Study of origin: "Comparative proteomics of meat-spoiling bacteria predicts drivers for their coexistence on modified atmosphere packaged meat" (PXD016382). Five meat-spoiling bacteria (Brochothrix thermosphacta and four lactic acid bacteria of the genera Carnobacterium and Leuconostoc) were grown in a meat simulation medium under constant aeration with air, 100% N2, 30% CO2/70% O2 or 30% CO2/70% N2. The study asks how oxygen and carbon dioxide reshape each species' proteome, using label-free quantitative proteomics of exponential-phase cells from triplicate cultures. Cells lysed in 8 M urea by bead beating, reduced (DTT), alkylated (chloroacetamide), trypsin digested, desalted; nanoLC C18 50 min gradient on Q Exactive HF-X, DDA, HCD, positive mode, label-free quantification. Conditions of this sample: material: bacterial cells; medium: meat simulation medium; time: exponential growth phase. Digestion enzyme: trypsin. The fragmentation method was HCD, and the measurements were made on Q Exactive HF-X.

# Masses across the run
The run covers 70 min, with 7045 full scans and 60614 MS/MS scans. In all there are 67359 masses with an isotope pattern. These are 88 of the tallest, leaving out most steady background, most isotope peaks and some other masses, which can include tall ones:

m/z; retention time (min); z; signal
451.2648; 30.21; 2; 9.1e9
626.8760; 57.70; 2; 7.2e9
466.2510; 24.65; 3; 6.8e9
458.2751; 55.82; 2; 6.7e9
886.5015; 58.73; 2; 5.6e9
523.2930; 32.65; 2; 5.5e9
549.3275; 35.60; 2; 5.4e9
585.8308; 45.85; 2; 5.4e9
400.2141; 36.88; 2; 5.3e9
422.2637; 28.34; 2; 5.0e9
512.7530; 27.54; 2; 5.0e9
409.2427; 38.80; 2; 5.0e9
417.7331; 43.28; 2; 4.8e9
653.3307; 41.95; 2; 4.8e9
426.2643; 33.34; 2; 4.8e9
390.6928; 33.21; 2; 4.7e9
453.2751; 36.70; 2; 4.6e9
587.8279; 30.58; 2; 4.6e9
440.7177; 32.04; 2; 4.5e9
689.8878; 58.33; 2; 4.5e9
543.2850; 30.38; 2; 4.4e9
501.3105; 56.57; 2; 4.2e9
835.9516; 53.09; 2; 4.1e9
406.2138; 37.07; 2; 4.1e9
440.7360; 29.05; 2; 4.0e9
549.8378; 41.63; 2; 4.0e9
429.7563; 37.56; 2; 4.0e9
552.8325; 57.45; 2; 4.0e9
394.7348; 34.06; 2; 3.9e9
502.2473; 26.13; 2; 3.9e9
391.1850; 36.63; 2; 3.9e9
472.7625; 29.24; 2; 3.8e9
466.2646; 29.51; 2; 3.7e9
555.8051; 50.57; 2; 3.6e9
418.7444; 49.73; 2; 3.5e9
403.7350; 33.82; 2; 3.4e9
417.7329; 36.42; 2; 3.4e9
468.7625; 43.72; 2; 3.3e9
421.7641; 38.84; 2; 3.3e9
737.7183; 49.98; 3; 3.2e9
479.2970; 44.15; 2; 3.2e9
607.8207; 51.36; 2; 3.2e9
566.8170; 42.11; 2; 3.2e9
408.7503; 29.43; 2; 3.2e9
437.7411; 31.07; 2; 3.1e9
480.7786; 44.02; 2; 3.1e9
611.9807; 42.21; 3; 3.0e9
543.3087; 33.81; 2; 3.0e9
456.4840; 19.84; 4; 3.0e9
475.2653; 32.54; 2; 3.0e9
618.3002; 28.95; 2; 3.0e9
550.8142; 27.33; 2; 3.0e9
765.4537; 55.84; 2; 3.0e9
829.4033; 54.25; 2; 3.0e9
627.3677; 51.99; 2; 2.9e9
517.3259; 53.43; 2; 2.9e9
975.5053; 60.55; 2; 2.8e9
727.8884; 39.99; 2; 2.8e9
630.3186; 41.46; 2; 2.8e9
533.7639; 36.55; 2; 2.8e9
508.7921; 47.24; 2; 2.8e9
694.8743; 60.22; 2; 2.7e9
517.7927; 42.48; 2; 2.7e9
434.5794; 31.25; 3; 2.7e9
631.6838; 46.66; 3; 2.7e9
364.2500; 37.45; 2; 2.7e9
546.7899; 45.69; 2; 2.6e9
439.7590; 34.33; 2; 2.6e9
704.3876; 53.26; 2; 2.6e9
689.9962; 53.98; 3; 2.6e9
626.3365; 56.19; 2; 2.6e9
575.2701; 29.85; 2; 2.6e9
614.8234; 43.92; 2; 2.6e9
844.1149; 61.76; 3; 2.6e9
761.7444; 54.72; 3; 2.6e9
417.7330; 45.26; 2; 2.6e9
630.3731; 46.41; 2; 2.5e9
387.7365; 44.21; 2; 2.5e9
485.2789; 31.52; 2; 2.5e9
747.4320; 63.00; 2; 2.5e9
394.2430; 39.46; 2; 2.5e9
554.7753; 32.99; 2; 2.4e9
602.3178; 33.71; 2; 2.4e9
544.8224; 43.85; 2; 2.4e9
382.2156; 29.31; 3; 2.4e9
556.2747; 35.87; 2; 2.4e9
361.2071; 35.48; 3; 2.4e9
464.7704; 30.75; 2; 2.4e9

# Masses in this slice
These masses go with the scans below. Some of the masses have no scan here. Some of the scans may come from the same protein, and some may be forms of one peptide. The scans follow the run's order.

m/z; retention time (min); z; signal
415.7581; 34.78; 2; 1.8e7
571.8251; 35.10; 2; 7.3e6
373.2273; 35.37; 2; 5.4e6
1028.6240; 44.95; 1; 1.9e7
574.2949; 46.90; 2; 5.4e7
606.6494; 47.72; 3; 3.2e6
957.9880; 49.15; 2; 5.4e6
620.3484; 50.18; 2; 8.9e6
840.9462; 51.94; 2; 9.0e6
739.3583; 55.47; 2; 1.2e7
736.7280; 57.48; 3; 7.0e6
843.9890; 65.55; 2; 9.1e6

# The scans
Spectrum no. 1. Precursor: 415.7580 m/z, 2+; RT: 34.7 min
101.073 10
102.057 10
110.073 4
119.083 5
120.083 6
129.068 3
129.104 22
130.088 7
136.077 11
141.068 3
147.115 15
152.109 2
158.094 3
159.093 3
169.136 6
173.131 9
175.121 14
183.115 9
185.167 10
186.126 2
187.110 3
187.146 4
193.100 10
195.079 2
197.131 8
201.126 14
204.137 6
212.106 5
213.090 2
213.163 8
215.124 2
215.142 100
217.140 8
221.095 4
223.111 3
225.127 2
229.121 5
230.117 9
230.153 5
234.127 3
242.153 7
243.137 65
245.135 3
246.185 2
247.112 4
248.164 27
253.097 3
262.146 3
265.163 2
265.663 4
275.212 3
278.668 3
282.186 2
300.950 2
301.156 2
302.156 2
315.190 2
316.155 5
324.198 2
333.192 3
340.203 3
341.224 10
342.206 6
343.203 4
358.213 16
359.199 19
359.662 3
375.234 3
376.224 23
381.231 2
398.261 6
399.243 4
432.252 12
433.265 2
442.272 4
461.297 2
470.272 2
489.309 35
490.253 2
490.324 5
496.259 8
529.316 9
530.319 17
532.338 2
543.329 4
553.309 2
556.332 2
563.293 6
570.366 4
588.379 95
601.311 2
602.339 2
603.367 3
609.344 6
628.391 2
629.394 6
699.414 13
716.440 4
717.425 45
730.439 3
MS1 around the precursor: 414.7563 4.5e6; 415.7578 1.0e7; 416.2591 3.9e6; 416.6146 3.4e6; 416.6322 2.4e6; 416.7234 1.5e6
Proposed peptides: {"LEVIQTK": "probable"}
Assignments:
ion	m/z
y1	147.115
y2	248.164
y3	376.224
y4	489.309
y5	588.379
y6	717.425
b2	243.137
b3	342.206
y1-H2O	129.104
y1-NH3	130.088
y2-H2O	230.153
y3-H2O	358.213
y3-NH3	359.199
y5-H2O	570.366
y6-H2O	699.414
b2-H2O	225.127
b3-H2O	324.198
a2	215.142
int VI-CO	185.167
int EV-CO	201.126
int QT-H2O	212.106
int VI	213.163
int EV	229.121
int QT	230.117
int IQ	242.153
int VIQ	341.224
int IQT	343.203
int VIQT	442.272
Q immonium	101.073
E immonium	102.057

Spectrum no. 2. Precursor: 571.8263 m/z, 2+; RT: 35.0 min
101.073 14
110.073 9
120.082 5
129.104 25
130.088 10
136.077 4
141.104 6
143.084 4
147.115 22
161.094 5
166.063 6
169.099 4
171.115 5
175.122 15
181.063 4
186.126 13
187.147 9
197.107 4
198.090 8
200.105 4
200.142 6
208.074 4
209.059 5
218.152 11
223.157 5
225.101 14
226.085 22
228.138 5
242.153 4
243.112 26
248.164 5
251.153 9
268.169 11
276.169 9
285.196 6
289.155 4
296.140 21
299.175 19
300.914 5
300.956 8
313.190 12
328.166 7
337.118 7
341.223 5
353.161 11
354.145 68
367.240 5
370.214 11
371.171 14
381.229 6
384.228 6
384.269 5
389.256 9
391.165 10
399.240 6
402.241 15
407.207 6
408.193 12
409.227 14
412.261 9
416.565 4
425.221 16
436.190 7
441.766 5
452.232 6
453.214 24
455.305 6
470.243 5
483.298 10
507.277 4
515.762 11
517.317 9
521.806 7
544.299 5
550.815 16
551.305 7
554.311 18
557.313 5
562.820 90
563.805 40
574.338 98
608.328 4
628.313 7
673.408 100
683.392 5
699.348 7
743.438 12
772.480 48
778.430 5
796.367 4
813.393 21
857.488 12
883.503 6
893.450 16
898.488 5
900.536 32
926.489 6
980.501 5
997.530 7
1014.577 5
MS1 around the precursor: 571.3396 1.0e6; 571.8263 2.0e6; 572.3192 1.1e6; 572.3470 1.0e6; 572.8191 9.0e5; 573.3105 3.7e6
Proposed peptides: {"QNQVVGQLTR": "confident"}
Assignments:
ion	m/z
y1	175.122
y2	276.169
y3	389.256
y4	517.317
y5	574.338
y6	673.408
y7	772.480
y8	900.536
y9	1014.577
b2	243.112
b3	371.171
b4	470.243
y5-NH3	557.313
y8-NH3	883.503
y8-H2O(2+)	441.766
b2-H2O	225.101
b2-NH3	226.085
b3-H2O	353.161
b3-NH3	354.145
b4-H2O	452.232
b4-NH3	453.214
b5-H2O	551.305
b6-H2O	608.328
a1	101.073
p-H2O(2+)	562.820
int QV-CO	200.142
int QV	228.138
int QL	242.153
int GQL	299.175
int QVVG	384.228

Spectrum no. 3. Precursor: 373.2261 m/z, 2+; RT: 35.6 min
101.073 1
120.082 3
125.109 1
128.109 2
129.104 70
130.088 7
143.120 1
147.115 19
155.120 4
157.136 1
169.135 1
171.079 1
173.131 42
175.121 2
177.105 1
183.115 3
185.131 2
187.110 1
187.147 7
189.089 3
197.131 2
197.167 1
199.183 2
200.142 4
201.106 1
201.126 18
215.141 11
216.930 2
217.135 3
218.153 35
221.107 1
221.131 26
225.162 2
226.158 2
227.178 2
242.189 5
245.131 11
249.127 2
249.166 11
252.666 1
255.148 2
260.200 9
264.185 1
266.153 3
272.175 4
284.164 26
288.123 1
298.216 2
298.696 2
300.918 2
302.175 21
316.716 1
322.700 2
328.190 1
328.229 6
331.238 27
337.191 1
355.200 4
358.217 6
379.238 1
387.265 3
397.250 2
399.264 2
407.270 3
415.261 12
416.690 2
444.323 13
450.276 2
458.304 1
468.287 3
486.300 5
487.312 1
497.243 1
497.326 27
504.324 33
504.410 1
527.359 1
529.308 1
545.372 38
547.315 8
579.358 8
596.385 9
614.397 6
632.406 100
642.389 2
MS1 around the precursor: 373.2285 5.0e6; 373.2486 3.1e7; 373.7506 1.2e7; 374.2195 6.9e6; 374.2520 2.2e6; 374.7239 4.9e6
Proposed peptides: no peptide assigned

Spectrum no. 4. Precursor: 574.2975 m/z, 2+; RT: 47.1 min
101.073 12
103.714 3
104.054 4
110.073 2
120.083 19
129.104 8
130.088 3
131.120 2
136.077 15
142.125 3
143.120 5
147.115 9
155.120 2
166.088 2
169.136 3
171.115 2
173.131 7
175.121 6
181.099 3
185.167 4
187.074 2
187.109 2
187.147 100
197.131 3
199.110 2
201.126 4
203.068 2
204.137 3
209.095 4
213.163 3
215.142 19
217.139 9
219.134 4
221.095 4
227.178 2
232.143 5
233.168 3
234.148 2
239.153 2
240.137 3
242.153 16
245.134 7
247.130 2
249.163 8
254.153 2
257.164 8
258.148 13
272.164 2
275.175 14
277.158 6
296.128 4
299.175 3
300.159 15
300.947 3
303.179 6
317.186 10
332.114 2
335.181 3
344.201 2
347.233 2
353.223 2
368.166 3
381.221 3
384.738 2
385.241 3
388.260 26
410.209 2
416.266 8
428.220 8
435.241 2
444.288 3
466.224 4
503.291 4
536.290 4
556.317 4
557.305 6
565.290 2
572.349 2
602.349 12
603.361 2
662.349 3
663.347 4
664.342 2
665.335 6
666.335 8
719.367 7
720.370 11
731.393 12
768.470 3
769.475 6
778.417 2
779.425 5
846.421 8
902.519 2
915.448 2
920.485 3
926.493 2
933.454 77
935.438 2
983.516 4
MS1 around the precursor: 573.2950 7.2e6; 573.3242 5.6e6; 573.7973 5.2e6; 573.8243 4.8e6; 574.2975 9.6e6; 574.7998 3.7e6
Proposed peptides: {"TISDEWLAGR": "confident"}
Assignments:
ion	m/z
y1	175.121
y2	232.143
y3	303.179
y4	416.266
y5	602.349
y6	731.393
y7	846.421
y8	933.454
b2	215.142
y8-H2O	915.448
b2-H2O	197.131
a2	187.147
p-H2O(2+)	565.290
int LAG	242.153
int SDE	332.114
Likely also present: YGFIETPYR [z=2] - b2 221.095, b3 368.166, y3 435.241, y4 536.290, y5 665.335, y6 778.417

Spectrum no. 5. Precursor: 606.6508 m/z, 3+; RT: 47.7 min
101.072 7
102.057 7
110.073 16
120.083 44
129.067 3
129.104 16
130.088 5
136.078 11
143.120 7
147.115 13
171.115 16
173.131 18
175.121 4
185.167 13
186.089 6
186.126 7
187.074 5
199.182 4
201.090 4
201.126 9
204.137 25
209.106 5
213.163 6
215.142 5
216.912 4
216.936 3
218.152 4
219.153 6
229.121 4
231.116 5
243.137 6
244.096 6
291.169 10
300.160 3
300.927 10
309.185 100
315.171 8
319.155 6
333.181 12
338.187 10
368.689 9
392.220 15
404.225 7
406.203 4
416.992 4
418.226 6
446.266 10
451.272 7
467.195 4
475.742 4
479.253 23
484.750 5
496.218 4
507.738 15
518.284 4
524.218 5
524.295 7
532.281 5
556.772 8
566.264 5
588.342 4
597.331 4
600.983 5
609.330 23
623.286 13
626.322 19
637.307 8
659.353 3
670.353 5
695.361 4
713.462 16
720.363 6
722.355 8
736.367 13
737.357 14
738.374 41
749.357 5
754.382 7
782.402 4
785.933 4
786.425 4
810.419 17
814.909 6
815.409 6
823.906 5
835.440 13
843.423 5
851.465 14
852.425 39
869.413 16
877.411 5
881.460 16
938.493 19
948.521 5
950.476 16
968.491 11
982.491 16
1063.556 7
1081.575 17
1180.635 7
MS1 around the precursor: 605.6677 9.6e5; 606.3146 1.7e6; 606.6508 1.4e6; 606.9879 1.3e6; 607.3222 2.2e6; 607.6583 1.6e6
Proposed peptides: {"LGEEAHVVLDQFSTSGK via the M+1 peak": "confident"}
Assignments:
ion	m/z
y1	147.115
y2	204.137
y3	291.169
y4	392.220
y5	479.253
y6	626.322
y7	754.382
y8	869.413
y9	982.491
y10	1081.575
y11	1180.635
y12(2+)	659.353
y15(2+)	823.906
y16(2+)	852.425
b2	171.115
b3	300.160
b6	637.307
b6(2+)	319.155
b7	736.367
b7(2+)	368.689
b8	835.440
b8(2+)	418.226
b9	948.521
b10	1063.556
b10(2+)	532.281
y1-H2O	129.104
y1-NH3	130.088
y2-H2O	186.126
y7-NH3	737.357
y15-H2O(2+)	814.909
y15-NH3(2+)	815.409
y16-H2O(2+)	843.423
a2	143.120
int EEAH	467.195
Q immonium	101.072
E immonium	102.057
H immonium	110.073
F immonium	120.083

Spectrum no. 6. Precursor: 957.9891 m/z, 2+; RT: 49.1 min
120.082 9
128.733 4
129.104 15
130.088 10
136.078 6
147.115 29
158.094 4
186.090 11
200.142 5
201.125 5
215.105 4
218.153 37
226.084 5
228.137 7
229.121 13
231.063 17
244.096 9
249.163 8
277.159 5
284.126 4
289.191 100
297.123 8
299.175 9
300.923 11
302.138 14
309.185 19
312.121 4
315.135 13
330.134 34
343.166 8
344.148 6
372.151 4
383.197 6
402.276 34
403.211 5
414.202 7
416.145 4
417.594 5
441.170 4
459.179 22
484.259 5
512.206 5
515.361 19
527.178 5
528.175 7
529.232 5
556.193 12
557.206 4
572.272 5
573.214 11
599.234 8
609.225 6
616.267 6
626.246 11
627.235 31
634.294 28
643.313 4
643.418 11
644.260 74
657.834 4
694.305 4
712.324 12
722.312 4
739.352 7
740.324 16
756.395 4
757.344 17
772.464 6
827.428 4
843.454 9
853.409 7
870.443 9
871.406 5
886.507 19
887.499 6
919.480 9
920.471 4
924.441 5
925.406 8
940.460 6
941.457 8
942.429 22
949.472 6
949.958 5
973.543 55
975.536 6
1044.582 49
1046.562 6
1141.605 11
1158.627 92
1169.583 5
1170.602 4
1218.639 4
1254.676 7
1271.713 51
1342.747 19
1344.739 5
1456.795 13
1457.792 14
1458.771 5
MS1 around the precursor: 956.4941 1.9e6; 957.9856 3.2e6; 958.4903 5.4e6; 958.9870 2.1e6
Proposed peptides: {"DDVENALNASNEQLIAAK": "confident"}
Assignments:
ion	m/z
y1	147.115
y2	218.153
y3	289.191
y4	402.276
y5	515.361
y6	643.418
y7	772.464
y8	886.507
y9	973.543
y10	1044.582
y11	1158.627
y12	1271.713
y13	1342.747
y14	1456.795
b2	231.063
b3	330.134
b4	459.179
b6	644.260
b7	757.344
b9	942.429
y1-H2O	129.104
y1-NH3	130.088
y2-H2O	200.142
y2-NH3	201.125
y11-NH3	1141.605
y12-NH3	1254.676
b3-H2O	312.121
b4-H2O	441.170
b5-NH3	556.193
b6-H2O	626.246
b6-NH3	627.235
b7-NH3	740.324
b9-NH3	925.406
a3	302.138
a6	616.267
p-NH3(2+)	949.472
int NA-CO	158.094
int NA	186.090
int DV	215.105
int EN-H2O	226.084
int LN	228.137
int VE	229.121
int EN	244.096
int ENA-H2O	297.123
int NAL	299.175
int ENA	315.135
int VEN	343.166
int DVE	344.148
int VENA	414.202
y14+i	1457.792

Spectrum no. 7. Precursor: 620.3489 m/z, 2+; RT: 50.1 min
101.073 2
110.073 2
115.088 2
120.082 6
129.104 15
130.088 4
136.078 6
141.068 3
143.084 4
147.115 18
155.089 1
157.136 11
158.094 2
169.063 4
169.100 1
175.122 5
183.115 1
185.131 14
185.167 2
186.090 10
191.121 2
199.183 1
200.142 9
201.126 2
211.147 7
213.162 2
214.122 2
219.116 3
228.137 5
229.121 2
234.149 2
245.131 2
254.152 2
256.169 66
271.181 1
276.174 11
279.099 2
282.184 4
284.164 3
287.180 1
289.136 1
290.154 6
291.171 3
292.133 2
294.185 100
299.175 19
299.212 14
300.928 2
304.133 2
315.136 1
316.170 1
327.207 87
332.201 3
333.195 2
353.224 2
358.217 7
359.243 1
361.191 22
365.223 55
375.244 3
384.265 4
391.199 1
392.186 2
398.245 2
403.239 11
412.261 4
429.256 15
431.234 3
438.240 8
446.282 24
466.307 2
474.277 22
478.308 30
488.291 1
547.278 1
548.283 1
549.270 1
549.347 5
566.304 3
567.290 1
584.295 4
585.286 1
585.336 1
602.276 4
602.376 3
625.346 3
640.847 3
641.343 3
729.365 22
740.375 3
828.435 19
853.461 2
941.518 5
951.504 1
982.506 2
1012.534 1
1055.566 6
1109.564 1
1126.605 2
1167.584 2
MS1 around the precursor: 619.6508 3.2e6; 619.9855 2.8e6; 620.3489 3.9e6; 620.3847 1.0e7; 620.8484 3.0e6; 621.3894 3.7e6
Proposed peptides: {"LANLVYQFGSK": "confident"}
Assignments:
ion	m/z
y1	147.115
y2	234.149
y3	291.171
y4	438.240
y5	566.304
y6	729.365
y7	828.435
y8	941.518
y9	1055.566
y10	1126.605
b2	185.131
b3	299.175
b4	412.261
y1-H2O	129.104
y1-NH3	130.088
y5-NH3	549.270
a2	157.136
a3	271.181
a4	384.265
Q immonium	101.073
F immonium	120.082
Y immonium	136.078
Likely also present: ANYDLLGQEIDHEAIR [z=3] - y1 175.122, b2 186.090, y3 359.243, y4 488.291, y5 625.346, y6 740.375, y7 853.461, y8 982.506, y10 1167.584

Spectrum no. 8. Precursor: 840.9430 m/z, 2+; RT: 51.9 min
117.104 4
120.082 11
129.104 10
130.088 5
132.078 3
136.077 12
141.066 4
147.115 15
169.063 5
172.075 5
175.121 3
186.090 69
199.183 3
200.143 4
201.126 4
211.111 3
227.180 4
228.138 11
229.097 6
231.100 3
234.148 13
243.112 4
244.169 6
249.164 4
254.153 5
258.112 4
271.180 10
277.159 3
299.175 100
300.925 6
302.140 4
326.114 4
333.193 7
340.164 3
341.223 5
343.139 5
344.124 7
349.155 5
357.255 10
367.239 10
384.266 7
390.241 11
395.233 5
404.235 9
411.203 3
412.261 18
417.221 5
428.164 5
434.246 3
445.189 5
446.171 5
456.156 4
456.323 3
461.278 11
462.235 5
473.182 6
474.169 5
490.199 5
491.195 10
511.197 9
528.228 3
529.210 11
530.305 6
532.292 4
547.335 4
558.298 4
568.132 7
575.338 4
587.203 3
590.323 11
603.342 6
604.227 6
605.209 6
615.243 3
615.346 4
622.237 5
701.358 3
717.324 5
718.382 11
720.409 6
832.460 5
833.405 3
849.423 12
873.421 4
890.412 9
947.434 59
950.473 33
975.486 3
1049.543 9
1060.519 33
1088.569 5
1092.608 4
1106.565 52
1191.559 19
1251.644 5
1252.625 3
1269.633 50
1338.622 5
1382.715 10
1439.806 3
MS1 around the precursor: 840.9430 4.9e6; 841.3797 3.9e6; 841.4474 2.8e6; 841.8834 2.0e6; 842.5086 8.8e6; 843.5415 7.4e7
Proposed peptides: {"ANLLYGVTMQEAGVSK": "confident"}
Assignments:
ion	m/z
y1	147.115
y2	234.148
y4	390.241
y5	461.278
y6	590.323
y7	718.382
y8	849.423
y9	950.473
y10	1049.543
y11	1106.565
y12	1269.633
y13	1382.715
b2	186.090
b3	299.175
b4	412.261
b8	832.460
y1-H2O	129.104
y1-NH3	130.088
y7-NH3	701.358
b2-NH3	169.063
b4-NH3	395.233
b5-NH3	558.298
a3	271.180
a4	384.266
int LL-CO	199.183
int NL-CO	200.143
int VT	201.126
int LL	227.180
int NL	228.138
int LY-CO	249.164
int QE	258.112
int LY	277.159
int NLL	341.223
int TMQE	490.199
Y immonium	136.077

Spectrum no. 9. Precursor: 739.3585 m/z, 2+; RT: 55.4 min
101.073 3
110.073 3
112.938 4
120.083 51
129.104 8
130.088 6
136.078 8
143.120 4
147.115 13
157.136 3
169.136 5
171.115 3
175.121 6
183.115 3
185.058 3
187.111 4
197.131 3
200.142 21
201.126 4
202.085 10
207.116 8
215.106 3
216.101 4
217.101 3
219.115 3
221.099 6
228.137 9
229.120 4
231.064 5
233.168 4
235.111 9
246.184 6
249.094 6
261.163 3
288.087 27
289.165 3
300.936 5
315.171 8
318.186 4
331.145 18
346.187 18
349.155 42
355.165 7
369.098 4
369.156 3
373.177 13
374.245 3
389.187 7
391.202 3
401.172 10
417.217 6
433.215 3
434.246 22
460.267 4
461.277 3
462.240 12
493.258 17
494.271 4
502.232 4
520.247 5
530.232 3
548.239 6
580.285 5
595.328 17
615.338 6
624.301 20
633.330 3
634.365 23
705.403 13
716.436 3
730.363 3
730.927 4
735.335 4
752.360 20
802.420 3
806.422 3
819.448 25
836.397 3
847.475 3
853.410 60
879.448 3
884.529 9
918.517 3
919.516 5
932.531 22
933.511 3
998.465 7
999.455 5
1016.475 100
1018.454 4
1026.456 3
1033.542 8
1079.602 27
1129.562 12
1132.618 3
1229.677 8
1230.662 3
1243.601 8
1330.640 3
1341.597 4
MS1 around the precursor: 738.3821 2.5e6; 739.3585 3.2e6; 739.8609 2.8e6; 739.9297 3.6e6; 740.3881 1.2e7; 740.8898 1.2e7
Proposed peptides: {"FSNIYTQMFGGGR": "confident"}
Assignments:
ion	m/z
y1	175.121
y3	289.165
y4	346.187
y5	493.258
y6	624.301
y7	752.360
y8	853.410
y9	1016.475
y10	1129.562
y11	1243.601
y12	1330.640
b2	235.111
b3	349.155
b4	462.240
y7-NH3	735.335
y9-H2O	998.465
y9-NH3	999.455
b2-H2O	217.101
b3-H2O	331.145
b7-H2O	836.397
a2	207.116
a4	434.246
int NI-CO	200.142
int SN	202.085
int NI	228.137
int SNI	315.171
int NIY	391.202
Q immonium	101.073
F immonium	120.083
Y immonium	136.078

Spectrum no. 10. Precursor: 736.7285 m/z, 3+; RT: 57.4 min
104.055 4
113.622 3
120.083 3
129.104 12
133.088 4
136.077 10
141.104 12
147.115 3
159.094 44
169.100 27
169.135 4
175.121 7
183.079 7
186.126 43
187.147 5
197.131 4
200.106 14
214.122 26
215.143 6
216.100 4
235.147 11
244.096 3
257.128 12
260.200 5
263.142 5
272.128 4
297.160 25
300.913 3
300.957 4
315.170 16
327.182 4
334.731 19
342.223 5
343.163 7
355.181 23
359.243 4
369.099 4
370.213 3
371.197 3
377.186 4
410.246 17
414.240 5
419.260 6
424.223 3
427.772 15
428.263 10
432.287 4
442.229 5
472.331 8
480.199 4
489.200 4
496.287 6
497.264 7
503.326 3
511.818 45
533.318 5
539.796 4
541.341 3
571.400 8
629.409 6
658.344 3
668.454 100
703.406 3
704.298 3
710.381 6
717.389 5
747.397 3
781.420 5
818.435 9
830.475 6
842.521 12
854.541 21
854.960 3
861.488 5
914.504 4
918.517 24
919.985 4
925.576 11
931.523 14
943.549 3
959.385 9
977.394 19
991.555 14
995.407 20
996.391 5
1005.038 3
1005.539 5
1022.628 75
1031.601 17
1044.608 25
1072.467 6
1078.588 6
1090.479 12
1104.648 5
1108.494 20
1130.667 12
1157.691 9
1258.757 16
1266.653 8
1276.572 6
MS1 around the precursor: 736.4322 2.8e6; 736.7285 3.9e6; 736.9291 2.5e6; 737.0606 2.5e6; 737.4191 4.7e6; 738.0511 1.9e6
Proposed peptides: {"AQGLMTLNLGMSPLANVGQHR": "probable"}
Assignments:
ion	m/z
y1	175.121
y4	497.264
y6	710.381
y7	781.420
y9	991.555
y10	1078.588
y10(2+)	539.796
y12	1266.653
y14(2+)	747.397
y17(2+)	919.985
y19(2+)	1005.038
b2	200.106
b3	257.128
b4	370.213
b2-NH3	183.079
M immonium	104.055
y19(2+)+i	1005.539

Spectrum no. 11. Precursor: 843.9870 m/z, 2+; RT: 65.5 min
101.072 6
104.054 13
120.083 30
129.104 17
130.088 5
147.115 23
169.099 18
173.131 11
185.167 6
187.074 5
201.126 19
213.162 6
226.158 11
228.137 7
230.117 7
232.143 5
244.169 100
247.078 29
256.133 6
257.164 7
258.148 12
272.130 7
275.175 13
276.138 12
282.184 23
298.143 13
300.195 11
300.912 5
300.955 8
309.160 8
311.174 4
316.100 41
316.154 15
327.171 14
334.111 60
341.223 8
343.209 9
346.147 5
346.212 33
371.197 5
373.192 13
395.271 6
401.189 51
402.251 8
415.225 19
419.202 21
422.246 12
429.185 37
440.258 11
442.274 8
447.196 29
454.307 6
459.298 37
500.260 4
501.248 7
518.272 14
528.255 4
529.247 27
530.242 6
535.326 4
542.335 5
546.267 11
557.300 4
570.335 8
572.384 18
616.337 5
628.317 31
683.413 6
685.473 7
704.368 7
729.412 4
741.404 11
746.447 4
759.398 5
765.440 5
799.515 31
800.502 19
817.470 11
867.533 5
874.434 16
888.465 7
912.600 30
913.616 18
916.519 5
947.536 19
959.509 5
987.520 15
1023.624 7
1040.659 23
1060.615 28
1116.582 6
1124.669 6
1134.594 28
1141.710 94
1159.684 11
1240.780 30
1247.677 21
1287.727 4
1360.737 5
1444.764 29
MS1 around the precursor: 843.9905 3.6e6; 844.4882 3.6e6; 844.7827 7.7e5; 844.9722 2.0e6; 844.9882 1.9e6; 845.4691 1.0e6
Proposed peptides: {"MDSLVTQINLLLAQK": "confident"}
Assignments:
ion	m/z
y1	147.115
y2	275.175
y3	346.212
y4	459.298
y5	572.384
y6	685.473
y7	799.515
y8	912.600
y9	1040.659
y10	1141.710
y11	1240.780
b2	247.078
b3	334.111
b4	447.196
b5	546.267
b8	888.465
y1-H2O	129.104
y1-NH3	130.088
y2-H2O	257.164
y2-NH3	258.148
y4-NH3	442.274
y9-NH3	1023.624
b3-H2O	316.100
b4-H2O	429.185
b5-H2O	528.255
a4	419.202
a5	518.272
int SLV-H2O	282.184
int DSL-H2O	298.143
int SLV	300.195
int DSL	316.154
int INL	341.223
int DSLV	415.225
int INLL	454.307
Q immonium	101.072
M immonium	104.054
Likely also present: SAPAIIFIDEIDAVGR [z=2] - y2 232.143, b3 256.133, b4 327.171, y4 402.251, b5 440.258, y8 874.434, y9 987.520, y10 1134.594, y11 1247.677

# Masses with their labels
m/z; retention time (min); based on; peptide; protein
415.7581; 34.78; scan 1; LEVIQTK; smc
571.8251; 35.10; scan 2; QNQVVGQLTR; smc
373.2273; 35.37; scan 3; no label; -
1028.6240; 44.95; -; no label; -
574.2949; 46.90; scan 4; TISDEWLAGR; mprF
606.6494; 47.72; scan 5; LGEEAHVVLDQFSTSGK via the M+1 peak; mprF
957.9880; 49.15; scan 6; DDVENALNASNEQLIAAK; smc
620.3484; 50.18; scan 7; LANLVYQFGSK; mprF
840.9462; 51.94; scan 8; ANLLYGVTMQEAGVSK; smc
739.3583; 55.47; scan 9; FSNIYTQMFGGGR; smc
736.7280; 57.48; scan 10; AQGLMTLNLGMSPLANVGQHR; mprF
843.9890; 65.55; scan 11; MDSLVTQINLLLAQK; smc

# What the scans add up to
- Scans 1, 2, 6, 8, 9 and 11: 6 peptides of Chromosome partition protein Smc (smc, A0A9Q3SZ95). These scans cover residues 825-839, 847-864, 880-886, 922-931, 1042-1054 and 1155-1170 of its 1184 residues.
- Scans 4, 5, 7 and 10: 4 peptides of Bifunctional lysylphosphatidylglycerol flippase/synthetase MprF (mprF, A0A9Q3SZ92). These scans cover residues 616-632, 668-677, 750-770 and 778-788 of its 850 residues.